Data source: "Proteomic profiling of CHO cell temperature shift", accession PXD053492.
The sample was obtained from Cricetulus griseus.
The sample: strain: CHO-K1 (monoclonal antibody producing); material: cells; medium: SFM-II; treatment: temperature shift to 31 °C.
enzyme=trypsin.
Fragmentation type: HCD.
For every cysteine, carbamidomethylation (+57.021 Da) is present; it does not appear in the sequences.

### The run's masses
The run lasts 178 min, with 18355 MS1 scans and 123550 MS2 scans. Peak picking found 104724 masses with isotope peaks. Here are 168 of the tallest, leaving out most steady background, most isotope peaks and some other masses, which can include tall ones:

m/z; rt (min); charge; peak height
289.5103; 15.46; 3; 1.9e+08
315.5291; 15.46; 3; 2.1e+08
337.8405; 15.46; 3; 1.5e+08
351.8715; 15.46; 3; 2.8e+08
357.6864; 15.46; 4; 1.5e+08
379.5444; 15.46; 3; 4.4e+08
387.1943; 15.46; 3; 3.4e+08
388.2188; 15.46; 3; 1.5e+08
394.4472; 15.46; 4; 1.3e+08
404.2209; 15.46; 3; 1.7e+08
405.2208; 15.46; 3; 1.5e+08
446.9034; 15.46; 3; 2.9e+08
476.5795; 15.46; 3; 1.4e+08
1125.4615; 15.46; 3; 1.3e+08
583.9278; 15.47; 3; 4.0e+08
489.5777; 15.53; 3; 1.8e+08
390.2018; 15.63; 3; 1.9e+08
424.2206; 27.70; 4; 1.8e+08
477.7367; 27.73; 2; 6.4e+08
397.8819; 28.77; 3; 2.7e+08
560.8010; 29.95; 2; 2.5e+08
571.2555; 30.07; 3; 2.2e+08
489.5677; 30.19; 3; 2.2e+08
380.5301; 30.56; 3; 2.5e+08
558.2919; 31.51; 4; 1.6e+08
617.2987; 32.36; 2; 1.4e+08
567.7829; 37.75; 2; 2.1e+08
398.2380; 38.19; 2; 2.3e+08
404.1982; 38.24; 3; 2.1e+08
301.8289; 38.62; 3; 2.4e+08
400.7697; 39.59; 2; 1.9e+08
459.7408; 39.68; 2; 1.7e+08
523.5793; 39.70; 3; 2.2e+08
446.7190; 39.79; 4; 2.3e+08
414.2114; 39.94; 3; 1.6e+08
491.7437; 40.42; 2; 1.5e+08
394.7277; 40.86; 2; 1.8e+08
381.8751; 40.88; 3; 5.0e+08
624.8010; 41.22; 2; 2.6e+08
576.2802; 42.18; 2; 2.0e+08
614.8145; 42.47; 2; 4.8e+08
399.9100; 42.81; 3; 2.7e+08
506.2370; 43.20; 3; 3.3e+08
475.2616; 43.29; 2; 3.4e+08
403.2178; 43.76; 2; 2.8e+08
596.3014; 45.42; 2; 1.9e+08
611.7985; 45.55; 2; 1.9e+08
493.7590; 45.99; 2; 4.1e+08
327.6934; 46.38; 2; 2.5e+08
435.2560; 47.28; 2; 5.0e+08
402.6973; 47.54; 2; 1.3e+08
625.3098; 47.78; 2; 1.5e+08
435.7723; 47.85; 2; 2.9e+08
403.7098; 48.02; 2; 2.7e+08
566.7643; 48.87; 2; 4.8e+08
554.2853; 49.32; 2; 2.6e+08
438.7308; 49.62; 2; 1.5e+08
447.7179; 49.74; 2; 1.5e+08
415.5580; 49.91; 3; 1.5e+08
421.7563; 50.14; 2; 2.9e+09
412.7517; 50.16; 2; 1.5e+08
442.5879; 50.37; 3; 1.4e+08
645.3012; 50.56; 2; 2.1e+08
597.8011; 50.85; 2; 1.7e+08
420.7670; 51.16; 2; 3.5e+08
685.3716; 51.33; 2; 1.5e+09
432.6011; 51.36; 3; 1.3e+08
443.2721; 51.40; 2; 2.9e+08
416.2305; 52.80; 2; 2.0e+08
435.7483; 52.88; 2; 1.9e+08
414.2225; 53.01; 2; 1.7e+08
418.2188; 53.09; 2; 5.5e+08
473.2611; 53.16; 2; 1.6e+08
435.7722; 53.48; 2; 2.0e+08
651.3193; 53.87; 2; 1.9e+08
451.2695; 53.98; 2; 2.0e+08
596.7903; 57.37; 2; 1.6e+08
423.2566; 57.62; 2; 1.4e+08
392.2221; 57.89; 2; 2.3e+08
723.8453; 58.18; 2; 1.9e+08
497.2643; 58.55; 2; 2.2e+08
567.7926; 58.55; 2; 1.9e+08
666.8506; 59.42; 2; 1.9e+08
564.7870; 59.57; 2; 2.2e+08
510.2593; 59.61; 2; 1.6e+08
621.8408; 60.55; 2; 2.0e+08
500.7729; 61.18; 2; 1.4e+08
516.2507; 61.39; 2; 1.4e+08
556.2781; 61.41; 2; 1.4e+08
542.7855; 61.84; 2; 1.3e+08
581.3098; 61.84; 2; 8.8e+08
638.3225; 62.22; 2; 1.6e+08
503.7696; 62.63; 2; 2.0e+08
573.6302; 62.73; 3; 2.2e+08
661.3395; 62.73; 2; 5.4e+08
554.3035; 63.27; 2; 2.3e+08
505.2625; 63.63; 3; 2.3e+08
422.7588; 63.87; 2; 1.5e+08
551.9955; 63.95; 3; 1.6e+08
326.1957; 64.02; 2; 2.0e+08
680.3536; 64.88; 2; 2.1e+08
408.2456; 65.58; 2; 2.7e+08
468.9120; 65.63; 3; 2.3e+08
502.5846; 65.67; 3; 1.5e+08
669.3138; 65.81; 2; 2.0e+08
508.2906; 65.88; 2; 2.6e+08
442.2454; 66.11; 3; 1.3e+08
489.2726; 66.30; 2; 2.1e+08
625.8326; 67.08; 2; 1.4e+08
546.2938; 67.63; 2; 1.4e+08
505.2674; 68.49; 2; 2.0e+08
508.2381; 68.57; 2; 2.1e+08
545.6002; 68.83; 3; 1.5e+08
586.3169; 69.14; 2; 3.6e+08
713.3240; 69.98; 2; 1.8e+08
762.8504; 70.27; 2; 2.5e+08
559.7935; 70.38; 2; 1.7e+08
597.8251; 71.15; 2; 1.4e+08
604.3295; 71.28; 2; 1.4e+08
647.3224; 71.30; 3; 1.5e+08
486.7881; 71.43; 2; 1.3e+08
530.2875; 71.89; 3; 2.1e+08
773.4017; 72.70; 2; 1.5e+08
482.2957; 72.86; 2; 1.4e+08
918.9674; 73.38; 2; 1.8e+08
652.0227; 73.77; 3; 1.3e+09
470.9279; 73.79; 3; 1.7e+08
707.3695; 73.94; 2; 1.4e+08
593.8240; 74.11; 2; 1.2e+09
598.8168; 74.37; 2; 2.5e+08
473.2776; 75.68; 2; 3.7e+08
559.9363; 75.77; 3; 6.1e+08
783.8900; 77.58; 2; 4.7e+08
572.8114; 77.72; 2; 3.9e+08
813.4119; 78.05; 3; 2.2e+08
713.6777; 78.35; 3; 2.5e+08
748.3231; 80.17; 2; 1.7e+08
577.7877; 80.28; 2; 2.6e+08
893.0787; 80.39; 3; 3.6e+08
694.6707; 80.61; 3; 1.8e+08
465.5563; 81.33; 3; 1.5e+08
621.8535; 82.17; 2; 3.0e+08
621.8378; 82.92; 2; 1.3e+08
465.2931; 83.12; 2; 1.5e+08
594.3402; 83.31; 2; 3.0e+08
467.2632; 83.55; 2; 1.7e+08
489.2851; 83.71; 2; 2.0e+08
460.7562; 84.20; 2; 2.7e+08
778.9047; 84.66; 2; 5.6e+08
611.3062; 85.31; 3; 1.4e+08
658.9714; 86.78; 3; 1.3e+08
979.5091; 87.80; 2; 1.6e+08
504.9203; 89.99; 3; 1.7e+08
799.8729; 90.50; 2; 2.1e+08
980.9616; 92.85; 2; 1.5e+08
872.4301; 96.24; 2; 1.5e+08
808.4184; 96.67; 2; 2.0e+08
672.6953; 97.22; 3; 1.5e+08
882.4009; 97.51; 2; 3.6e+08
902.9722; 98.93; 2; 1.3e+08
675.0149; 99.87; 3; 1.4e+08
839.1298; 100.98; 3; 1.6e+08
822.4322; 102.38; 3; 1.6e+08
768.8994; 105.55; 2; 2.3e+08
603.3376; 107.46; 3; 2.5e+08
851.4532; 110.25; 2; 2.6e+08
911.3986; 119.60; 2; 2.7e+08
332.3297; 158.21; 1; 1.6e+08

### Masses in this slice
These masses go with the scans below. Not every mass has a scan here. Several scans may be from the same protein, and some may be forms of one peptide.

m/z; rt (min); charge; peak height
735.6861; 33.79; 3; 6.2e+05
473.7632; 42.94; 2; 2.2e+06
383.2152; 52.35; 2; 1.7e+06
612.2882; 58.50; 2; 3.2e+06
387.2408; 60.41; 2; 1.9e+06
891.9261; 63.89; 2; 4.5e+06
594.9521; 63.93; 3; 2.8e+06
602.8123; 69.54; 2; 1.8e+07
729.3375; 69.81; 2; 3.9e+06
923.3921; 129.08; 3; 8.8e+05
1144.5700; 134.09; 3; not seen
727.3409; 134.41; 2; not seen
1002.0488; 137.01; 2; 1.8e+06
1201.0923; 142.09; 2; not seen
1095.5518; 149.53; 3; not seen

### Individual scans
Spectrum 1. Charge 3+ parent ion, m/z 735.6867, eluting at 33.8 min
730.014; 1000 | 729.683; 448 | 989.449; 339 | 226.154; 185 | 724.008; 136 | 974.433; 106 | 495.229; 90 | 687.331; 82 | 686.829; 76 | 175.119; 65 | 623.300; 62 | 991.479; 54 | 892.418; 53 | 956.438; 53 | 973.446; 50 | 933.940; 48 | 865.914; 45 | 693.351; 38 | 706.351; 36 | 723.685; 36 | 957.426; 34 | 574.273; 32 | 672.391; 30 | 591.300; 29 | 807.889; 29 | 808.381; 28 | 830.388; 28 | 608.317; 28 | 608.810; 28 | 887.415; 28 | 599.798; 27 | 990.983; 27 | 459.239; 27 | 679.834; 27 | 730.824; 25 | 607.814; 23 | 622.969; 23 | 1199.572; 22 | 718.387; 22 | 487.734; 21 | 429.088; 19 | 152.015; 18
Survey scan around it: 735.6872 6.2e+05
ID: QPLHDQQGSPKPGEESLSDR, 90%
Source protein: procollagen-proline 3-dioxygenase (P3h1, A0A9J7FC26)
Marked peaks: 730.014 precursor-17^3+, 729.683 precursor-18^3+, 989.449 y9, 226.154 PK internal, 974.433 b9-17, 495.229 y9^2+, 175.119 y1, 991.479 b9, 892.418 y8, 973.446 b9-18, 933.940 y17^2+, 706.351 y6, 574.273 b5-17, 591.300 b5, 807.889 y15^2+, 830.388 b7-17, 608.317 y11^2+ 13C, 608.810 b11^2+, 887.415 b8-17, 599.798 b11-18^2+, 459.239 b4-17, 679.834 y13^2+, 607.814 y11^2+, 1199.572 b11-17

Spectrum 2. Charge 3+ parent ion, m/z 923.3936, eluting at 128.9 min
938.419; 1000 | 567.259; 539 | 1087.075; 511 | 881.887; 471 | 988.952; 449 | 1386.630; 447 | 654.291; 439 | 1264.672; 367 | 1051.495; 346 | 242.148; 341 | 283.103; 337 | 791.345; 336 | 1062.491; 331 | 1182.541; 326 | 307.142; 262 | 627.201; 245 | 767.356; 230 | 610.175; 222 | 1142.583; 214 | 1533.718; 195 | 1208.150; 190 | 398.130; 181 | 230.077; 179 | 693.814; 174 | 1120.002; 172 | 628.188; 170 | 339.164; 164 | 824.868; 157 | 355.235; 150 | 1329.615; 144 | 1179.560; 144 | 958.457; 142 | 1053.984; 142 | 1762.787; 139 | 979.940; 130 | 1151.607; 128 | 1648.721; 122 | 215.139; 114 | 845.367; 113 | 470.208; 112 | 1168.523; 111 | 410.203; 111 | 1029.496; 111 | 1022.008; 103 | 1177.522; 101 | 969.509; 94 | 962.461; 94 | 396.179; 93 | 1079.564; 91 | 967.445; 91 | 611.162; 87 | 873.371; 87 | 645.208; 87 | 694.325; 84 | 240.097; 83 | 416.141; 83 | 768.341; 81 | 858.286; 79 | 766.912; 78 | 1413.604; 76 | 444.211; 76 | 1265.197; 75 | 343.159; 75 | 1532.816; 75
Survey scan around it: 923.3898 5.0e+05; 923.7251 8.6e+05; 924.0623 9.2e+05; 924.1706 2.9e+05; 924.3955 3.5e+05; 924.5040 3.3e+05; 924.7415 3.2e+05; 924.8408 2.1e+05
ID: EGNDNDFTLNDFGFMIFHSPYCK, 99%
Source protein: a variant or close relative of Hydroxymethylglutaryl-CoA synthase, cytoplasmic (HMGCS1, P13704)
Marked peaks: 938.419 y7, 567.259 y4, 881.887 y14^2+, 988.952 y16^2+, 1386.630 y11, 654.291 y5, 1051.495 y8, 283.103 b3-18, 791.345 y6, 1062.491 y17^2+, 1182.541 y9, 307.142 y2, 627.201 b6-18, 767.356 y12^2+, 1533.718 y12, 398.130 b4-18, 230.077 ND internal, 693.814 y11^2+, 1120.002 y18^2+, 628.188 b6-17, 824.868 y13^2+, 1329.615 y10, 1053.984 y17-17^2+, 1762.787 y14, 979.940 y16-18^2+, 1648.721 y13, 215.139 TL internal, 470.208 y3, 1168.523 y19-17^2+, 396.179 y6^2+, 873.371 y14-17^2+, 645.208 b6, 416.141 b4, 444.211 TLND internal, 343.159 LND internal

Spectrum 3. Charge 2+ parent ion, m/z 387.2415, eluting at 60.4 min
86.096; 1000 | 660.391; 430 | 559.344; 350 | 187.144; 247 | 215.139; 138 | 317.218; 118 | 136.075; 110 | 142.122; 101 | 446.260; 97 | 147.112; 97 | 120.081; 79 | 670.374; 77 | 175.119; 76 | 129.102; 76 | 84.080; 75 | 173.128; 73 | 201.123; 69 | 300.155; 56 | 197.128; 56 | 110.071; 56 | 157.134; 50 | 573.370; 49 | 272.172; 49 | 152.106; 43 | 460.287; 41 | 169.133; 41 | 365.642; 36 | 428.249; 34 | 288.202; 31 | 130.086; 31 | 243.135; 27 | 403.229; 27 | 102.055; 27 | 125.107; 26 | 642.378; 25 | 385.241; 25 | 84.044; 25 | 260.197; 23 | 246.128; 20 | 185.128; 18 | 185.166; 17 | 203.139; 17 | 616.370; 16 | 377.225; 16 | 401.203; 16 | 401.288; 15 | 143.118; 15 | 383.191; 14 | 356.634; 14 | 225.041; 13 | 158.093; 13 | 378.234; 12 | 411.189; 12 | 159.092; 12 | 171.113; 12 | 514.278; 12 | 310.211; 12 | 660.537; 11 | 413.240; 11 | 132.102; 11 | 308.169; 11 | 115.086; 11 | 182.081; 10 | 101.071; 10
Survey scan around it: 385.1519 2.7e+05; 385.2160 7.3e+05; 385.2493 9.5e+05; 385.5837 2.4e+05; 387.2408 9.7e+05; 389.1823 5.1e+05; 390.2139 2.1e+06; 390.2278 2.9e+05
ID: LTLEGIK, 65% or LTLEGLK, 25% or ITLEVAK, 5%
Source protein: Eukaryotic initiation factor 4A-III (Eif4a3, A0A8C2QNE7)
Marked peaks for the leading candidate: 86.096 imm(L/I), 660.391 y6, 559.344 y5, 187.144 a2, 215.139 b2, 317.218 y3, 446.260 y4, 147.112 y1, 129.102 y1-18, 84.080 imm(K-17), 300.155 LEG internal, 197.128 b2-18, 428.249 y4-18, 130.086 y1-17, 243.135 LE internal, 102.055 imm(E), 642.378 y6-18, 84.044 imm(E-18), 260.197 y2, 401.203 TLEG internal, 143.118 GI-28 internal, 378.234 precursor-18^2+, 171.113 GI internal, 310.211 b3-18, 413.240 LEGI internal

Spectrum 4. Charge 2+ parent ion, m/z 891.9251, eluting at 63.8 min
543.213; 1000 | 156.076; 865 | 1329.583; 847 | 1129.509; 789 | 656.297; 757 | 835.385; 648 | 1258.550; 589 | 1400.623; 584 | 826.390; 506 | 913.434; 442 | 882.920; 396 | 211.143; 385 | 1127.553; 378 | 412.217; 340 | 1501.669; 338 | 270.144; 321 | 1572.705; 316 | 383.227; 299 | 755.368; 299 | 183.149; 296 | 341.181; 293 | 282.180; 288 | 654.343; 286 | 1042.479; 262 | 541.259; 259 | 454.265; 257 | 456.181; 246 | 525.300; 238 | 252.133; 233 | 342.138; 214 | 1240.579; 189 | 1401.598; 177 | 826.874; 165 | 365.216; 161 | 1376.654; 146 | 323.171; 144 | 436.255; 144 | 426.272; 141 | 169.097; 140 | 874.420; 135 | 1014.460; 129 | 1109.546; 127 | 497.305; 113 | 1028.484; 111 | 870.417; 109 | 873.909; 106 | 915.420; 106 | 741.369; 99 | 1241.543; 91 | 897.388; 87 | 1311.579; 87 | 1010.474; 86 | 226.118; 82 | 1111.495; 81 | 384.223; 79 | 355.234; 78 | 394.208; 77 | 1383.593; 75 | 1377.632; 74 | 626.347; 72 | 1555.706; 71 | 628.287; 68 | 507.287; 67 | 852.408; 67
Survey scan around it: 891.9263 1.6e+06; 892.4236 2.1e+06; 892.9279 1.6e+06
ID: LPATAAESESAVISNGEH, 99%
Source protein: Hydroxymethylglutaryl-CoA synthase, cytoplasmic (HMGCS1, P13704)
Marked peaks: 543.213 y5, 156.076 y1, 1329.583 y13, 1129.509 y11, 656.297 y6, 835.385 y17^2+, 1258.550 y12, 1400.623 y14, 913.434 y9, 882.920 precursor-18^2+, 211.143 b2, 1127.553 b12, 412.217 PATAA internal, 1501.669 y15, 270.144 PAT internal, 1572.705 y16, 383.227 b4, 755.368 y7, 183.149 a2, 341.181 PATA internal, 282.180 b3, 654.343 b7, 1042.479 y10, 541.259 PATAAE internal, 454.265 b5, 456.181 y4, 525.300 b6, 252.133 PAT-18 internal, 342.138 y3, 826.874 y17-17^2+, 365.216 b4-18, 436.255 b5-18, 426.272 a5, 169.097 PA internal, 1109.546 b12-18, 497.305 a6, 1028.484 b11, 870.417 b9, 741.369 b8, 1311.579 y13-18, 1010.474 b11-18, 1111.495 y11-18, 355.234 a4, 1383.593 y14-17, 626.347 a7, 507.287 b6-18, 852.408 b9-18

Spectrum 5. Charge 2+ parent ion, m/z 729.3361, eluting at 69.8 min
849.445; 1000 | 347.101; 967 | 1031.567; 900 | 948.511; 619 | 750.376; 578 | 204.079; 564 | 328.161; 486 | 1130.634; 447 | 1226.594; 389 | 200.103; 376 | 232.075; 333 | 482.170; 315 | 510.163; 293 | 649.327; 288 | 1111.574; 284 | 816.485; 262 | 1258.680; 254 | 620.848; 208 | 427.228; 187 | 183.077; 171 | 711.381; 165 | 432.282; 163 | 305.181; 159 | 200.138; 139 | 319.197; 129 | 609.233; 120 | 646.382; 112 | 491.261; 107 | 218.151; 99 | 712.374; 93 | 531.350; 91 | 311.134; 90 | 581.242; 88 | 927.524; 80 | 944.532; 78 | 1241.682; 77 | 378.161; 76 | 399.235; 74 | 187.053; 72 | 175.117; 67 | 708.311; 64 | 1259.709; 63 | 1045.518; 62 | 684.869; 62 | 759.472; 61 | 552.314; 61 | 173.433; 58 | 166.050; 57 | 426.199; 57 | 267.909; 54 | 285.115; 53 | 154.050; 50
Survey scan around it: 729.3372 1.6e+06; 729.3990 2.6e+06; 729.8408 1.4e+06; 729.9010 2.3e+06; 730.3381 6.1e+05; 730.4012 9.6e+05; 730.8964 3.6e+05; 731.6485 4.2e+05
ID: CADYVVTGTWSAK, 99%
Source protein: Phosphoserine aminotransferase (Psat1, A0A8C2QFJ2)
Marked peaks: 849.445 y8, 347.101 b3, 948.511 y9, 750.376 y7, 204.079 a2, 1226.594 y11, 232.075 b2, 482.170 a4, 510.163 b4, 649.327 y6, 1111.574 y10, 305.181 y3, 200.138 y2-18, 609.233 b5, 491.261 y4, 218.151 y2, 581.242 a5, 708.311 b6

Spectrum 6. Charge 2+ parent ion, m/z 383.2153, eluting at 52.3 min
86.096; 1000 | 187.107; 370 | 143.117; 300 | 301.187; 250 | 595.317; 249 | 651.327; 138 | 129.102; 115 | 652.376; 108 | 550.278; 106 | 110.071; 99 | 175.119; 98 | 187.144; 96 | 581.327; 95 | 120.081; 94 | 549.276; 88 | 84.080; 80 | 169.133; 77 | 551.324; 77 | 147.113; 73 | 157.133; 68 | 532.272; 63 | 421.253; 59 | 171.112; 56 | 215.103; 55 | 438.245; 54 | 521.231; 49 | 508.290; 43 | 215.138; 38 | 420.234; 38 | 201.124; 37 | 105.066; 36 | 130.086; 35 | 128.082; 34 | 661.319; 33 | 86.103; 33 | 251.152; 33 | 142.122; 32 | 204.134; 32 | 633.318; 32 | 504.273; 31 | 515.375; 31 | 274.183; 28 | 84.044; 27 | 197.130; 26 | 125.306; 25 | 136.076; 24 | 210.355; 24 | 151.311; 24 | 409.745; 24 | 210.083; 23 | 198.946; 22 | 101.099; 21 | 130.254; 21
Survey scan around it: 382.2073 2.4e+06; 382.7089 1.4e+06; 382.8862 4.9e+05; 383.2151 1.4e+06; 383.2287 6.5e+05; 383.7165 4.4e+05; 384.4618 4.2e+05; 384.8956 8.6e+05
ID: GLSSFVR, 95%
Source protein: Nuclear pore membrane protein 121 (A0A8C2QMH1)
Marked peaks: 86.096 imm(L/I), 143.117 a2, 595.317 y5, 175.119 y1, 120.081 imm(F), 421.253 y3, 171.112 b2, 508.290 y4, 201.124 LS internal, 274.183 y2

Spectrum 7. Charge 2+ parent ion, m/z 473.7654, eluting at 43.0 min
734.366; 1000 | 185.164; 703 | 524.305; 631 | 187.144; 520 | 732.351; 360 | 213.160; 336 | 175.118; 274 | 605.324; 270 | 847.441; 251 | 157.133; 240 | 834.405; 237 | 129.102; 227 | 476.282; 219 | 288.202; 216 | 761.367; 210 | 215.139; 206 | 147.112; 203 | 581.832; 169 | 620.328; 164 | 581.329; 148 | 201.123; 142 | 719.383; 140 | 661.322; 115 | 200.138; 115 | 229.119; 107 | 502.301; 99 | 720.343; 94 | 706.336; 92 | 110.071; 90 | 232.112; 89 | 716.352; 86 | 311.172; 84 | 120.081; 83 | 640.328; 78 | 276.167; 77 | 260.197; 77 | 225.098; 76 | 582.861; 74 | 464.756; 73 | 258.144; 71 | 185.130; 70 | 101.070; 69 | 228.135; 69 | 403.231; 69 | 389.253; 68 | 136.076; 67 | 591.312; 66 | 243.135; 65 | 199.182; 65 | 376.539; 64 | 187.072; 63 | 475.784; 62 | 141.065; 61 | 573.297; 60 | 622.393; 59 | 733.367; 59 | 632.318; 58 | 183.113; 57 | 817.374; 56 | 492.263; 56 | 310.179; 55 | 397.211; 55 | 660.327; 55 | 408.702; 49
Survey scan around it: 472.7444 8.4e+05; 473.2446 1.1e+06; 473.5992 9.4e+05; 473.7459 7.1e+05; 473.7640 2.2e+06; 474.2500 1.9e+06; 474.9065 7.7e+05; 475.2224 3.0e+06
ID: VLEESITR, 90%
Source protein: Paralemmin-1 (Palm, A0A8C2LLV4)
Marked peaks: 734.366 y6, 185.164 a2, 213.160 b2, 175.118 y1, 605.324 y5, 847.441 y7, 476.282 y4, 716.352 y6-18, 276.167 y2, 464.756 precursor-18^2+, 389.253 y3

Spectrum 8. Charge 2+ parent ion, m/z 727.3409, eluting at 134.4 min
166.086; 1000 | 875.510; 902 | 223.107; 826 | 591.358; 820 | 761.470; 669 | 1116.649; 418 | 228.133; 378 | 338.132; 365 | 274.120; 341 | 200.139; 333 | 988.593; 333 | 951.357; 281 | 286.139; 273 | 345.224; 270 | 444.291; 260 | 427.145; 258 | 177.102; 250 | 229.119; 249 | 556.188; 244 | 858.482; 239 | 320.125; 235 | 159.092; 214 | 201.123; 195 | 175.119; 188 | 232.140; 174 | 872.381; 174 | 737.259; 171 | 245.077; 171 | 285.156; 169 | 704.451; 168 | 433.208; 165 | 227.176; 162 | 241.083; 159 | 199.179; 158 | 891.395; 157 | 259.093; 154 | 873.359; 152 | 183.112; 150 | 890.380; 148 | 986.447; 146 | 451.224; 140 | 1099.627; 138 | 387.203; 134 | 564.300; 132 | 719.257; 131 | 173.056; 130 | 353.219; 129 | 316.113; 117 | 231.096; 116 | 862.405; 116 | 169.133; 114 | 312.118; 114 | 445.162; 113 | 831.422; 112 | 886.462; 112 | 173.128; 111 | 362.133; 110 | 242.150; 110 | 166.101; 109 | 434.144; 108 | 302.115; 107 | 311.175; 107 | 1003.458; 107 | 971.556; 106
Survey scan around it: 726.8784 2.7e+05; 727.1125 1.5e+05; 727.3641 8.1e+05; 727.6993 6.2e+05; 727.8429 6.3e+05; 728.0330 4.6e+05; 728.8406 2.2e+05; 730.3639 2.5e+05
ID: NLTQCSWLLDGF, 99%
Source protein: GTP:AMP phosphotransferase AK3, mitochondrial (Ak3, G3HS21)
Marked peaks: 166.086 y1, 223.107 y2, 228.133 b2, 338.132 y3, 200.139 a2, 286.139 LDG internal, 320.125 y3-18, 159.092 imm(W), 433.208 y4-18, 873.359 b7-17, 890.380 b7, 387.203 SWL internal, 564.300 y5, 434.144 CSW internal, 1003.458 b8

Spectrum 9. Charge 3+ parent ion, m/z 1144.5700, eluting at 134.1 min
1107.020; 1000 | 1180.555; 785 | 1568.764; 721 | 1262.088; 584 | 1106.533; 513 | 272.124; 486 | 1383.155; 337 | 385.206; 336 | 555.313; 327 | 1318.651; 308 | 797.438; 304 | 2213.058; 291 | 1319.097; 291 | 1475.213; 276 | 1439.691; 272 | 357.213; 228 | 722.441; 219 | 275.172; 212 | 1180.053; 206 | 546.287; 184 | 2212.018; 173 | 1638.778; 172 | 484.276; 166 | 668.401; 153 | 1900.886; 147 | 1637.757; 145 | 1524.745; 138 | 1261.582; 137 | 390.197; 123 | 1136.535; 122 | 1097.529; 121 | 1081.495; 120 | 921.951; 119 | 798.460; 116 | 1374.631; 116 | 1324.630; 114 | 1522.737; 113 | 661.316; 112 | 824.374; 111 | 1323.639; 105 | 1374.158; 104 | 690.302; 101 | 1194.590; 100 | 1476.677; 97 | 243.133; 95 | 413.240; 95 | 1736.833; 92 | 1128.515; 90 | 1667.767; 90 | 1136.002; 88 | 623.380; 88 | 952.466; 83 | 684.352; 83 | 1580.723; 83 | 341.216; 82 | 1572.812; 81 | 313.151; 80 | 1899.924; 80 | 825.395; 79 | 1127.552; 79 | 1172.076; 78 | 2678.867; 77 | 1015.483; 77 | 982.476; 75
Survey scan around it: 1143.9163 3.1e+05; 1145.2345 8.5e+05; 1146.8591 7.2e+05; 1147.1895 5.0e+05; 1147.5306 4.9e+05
ID: DVGIVALEIYFPSQYVDQAELEKYDGVDAGK, 99%
Source protein: Hydroxymethylglutaryl-CoA synthase, cytoplasmic (HMGCS1, P13704)
Marked peaks: 1106.533 y20^2+, 272.124 b3, 385.206 b4, 555.313 b6, 797.438 b8, 357.213 a4, 275.172 y3, 1180.053 y21^2+, 546.287 y6, 2212.018 y20, 484.276 b5, 668.401 b7, 1637.757 y15, 1261.582 y22^2+, 390.197 y4, 1097.529 y20-18^2+, 1522.737 y14, 661.316 y7, 824.374 y8, 1323.639 y12, 1194.590 y11, 413.240 VALE internal, 1736.833 y16, 952.466 y9, 341.216 GIVA internal, 313.151 PSQ internal

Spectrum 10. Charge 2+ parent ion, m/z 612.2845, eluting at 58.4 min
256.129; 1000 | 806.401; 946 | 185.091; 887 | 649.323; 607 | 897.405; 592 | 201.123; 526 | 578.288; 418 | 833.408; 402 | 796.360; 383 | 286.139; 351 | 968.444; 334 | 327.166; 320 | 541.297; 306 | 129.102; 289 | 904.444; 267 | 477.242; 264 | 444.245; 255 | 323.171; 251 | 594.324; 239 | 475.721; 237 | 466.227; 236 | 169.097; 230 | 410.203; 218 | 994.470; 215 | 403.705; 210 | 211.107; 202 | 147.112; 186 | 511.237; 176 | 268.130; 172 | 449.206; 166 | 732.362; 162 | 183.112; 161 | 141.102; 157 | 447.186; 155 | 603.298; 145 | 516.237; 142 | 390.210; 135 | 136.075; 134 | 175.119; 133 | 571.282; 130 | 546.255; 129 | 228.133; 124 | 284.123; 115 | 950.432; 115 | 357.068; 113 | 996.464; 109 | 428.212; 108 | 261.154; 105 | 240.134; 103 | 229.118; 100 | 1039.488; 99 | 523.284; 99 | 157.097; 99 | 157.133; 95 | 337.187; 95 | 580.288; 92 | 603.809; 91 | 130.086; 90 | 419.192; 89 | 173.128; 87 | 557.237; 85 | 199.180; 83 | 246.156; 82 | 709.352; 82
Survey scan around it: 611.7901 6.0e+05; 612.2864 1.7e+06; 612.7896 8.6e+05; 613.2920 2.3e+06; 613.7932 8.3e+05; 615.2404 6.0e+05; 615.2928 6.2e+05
ID: (+42.01)-AAAATM(+15.99)ATSGSAR, 99%
Source protein: Eukaryotic initiation factor 4A-III (Eif4a3, A0A8C2QNE7)
Marked peaks: 256.129 b3, 185.091 b2, 649.323 y7, 897.405 y9, 578.288 y6, 833.408 y9-64, 796.360 y8, 968.444 y10, 327.166 b4, 904.444 y10-64, 477.242 y5, 475.721 y10-18^2+, 410.203 b5-18, 511.237 y11-18^2+, 449.206 y9^2+, 732.362 y8-64, 390.210 y4, 175.119 y1, 228.133 a3, 950.432 y10-18, 428.212 b5, 1039.488 y11, 157.097 a2, 580.288 precursor-64^2+, 557.237 b6-18, 246.156 y2
Likely co-fragmented peptide: EVGMPADYVNK, charge 2, m/z 611.79; its peaks: 147.112 y1, 229.118 b2, 261.154 y2, 286.139 b3, 523.284 y4, 709.352 y6, 806.401 y7, 994.470 y9

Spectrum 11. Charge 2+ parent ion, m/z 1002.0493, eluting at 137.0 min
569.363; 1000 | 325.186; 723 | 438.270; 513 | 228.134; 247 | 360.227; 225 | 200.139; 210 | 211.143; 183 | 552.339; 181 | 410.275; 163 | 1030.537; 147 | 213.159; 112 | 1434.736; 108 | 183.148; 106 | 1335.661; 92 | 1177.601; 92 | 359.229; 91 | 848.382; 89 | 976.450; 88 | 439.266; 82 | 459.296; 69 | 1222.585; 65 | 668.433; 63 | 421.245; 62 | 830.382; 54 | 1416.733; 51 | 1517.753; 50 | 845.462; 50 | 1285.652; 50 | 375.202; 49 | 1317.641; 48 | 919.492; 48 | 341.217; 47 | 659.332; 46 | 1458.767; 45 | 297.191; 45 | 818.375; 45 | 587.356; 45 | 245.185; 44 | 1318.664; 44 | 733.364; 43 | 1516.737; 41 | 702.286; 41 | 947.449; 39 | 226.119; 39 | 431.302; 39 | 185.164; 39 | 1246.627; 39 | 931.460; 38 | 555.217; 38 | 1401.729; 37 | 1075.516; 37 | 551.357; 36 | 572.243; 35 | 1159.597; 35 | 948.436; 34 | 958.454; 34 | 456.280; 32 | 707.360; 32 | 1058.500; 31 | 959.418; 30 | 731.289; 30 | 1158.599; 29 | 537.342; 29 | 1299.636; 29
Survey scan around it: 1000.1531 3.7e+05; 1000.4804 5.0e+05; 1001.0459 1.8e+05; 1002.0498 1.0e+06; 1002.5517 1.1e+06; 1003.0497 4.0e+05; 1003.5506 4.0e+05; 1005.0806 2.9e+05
ID: VIFVQGGGSGQFSAVPLNLI, 99%
Source protein: Phosphoserine aminotransferase (Psat1, A0A8C2QFJ2)
Marked peaks: 569.363 y5, 325.186 PLN internal, 438.270 PLNL internal, 228.134 VQ internal, 360.227 b3, 200.139 VQ-28 internal, 211.143 PL internal, 552.339 y5-17, 1030.537 b11, 213.159 b2, 1434.736 b15, 183.148 PL-28 internal, 1335.661 b14, 1177.601 b12, 359.229 y3, 459.296 b4, 668.433 y6, 1416.733 y15, 375.202 FVQ internal, 1317.641 b14-18, 341.217 y3-18, 587.356 b5, 245.185 y2, 431.302 a4, 185.164 a2, 1246.627 b13-18, 1159.597 b12-18

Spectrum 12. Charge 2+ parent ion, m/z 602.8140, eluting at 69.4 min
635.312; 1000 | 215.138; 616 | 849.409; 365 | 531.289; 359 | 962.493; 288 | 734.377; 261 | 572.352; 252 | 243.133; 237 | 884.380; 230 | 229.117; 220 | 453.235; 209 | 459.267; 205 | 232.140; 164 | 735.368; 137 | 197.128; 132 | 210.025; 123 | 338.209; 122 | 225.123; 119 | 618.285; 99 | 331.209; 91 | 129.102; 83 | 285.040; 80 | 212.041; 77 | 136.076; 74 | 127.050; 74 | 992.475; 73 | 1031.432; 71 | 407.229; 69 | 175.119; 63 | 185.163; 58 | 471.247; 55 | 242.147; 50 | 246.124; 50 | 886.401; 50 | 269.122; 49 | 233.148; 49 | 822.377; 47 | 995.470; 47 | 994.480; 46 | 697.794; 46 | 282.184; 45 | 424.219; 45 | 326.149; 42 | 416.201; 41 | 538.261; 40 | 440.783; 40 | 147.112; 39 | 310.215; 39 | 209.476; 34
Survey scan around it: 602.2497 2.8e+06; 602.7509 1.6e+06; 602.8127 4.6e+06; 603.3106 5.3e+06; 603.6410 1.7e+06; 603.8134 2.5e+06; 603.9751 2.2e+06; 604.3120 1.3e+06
ID: ELLDVPNNYK, 99%
Source protein: Phosphoserine aminotransferase (Psat1, A0A8C2QFJ2)
Marked peaks: 635.312 y5, 215.138 a2, 849.409 y7, 962.493 y8, 734.377 y6, 243.133 b2, 229.117 LD internal, 453.235 b4-18, 197.128 VP internal, 338.209 b3-18, 225.123 b2-18, 618.285 y5-17, 129.102 y1-18, 136.076 imm(Y), 471.247 b4, 424.219 y3, 416.201 y7-18^2+, 538.261 y4, 147.112 y1

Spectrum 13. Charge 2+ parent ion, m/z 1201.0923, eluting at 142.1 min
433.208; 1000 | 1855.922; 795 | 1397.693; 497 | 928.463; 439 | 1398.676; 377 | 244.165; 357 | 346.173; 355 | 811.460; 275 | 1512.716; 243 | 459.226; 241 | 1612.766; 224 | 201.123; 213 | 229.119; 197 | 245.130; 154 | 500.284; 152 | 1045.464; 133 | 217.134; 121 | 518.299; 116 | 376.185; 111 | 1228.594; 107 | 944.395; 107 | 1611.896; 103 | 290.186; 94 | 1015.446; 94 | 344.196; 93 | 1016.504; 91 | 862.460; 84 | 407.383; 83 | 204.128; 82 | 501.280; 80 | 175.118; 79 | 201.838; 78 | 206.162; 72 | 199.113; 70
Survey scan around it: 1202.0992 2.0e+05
ID: DIFGIPFVDPDSWTPEEVIPK, 90%
Source protein: procollagen-proline 3-dioxygenase (P3h1, A0A9J7FC26)
Marked peaks: 433.208 b4, 1855.922 y16, 1397.693 y12, 928.463 y16^2+, 244.165 y2, 811.460 y7, 1512.716 y13, 459.226 PFVD internal, 201.123 a2, 229.119 b2, 245.130 PF internal, 217.134 PF-28 internal, 376.185 b3, 344.196 PFV internal

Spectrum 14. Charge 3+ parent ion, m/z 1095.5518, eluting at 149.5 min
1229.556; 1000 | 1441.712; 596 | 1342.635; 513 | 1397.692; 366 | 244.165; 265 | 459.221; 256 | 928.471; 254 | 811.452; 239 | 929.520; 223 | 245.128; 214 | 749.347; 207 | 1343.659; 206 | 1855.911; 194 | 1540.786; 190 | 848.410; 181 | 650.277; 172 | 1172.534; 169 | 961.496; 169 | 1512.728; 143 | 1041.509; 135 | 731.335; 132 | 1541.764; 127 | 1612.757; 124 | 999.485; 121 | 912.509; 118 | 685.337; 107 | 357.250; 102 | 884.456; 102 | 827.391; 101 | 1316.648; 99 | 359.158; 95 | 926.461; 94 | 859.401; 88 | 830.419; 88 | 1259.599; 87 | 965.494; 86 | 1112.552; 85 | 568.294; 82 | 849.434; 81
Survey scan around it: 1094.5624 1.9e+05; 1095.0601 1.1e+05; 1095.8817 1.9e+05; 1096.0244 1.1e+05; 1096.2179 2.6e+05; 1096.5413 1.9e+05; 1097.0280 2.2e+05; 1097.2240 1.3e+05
Relative to scan 13, the neutral mass is about 883.46 Da heavier. The peaks in common include that scan's y2, y7, y12, y13, y16 and y16^2+. Shifted by that mass: that scan's b4 to 1316.648 (b11 here).
ID: ELLFFAYDIFGIPFVDPDSWTPEEVIPK, 90%
Source protein: procollagen-proline 3-dioxygenase (P3h1, A0A9J7FC26)
Marked peaks: 1397.692 y12, 244.165 y2, 459.221 PFVD internal, 928.471 y16^2+, 811.452 y7, 1855.911 y16, 1512.728 y13, 999.485 b8, 912.509 y8, 357.250 y3, 884.456 b7, 1316.648 b11, 1112.552 b9, 568.294 PEEVI internal
Likely co-fragmented peptide: AGYTEQVVIGMDVAASEFFR, charge 2, m/z 1095.52; its peaks: 650.277 b6, 749.347 b7, 848.410 b8, 961.496 b9, 1172.534 y10, 1229.556 y11, 1441.712 y13, 1540.786 y14

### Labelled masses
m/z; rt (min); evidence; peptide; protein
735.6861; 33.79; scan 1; QPLHDQQGSPKPGEESLSDR; P3h1
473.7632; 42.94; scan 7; VLEESITR; Palm
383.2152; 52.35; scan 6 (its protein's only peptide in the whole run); GLSSFVR; Nuclear pore membrane protein 121 (A0A8C2QMH1) (rests on one peptide)
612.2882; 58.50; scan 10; (+42.01)-AAAATM(+15.99)ATSGSAR; Eif4a3
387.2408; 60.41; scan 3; LTLEGIK (I or L uncertain); Eif4a3
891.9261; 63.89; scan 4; LPATAAESESAVISNGEH; HMGCS1
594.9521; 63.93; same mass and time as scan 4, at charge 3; LPATAAESESAVISNGEH; HMGCS1
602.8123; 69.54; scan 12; ELLDVPNNYK; Psat1
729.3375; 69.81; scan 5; CADYVVTGTWSAK; Psat1
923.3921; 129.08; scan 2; EGNDNDFTLNDFGFMIFHSPYCK; a variant or close relative of HMGCS1
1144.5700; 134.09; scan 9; DVGIVALEIYFPSQYVDQAELEKYDGVDAGK; HMGCS1
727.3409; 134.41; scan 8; NLTQCSWLLDGF; Ak3
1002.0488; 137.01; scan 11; VIFVQGGGSGQFSAVPLNLI; Psat1
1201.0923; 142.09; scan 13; DIFGIPFVDPDSWTPEEVIPK; P3h1
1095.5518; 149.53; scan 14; ELLFFAYDIFGIPFVDPDSWTPEEVIPK; P3h1

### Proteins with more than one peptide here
- Scans 1, 13 and 14: 3 peptides of procollagen-proline 3-dioxygenase (P3h1, A0A9J7FC26). These scans cover residues 377-404 and 738-757 of its 765 residues.
- Scans 2, 4 and 9: 3 peptides of Hydroxymethylglutaryl-CoA synthase, cytoplasmic (HMGCS1, P13704) or of its close relatives.
- Scans 3 and 10: 2 peptides of Eukaryotic initiation factor 4A-III (Eif4a3, A0A8C2QNE7). These scans cover residues 2-14 and 246-252 of its 411 residues.
- Scans 5, 11 and 12: 3 peptides of Phosphoserine aminotransferase (Psat1, A0A8C2QFJ2). These scans cover residues 62-91 and 98-110 of its 370 residues.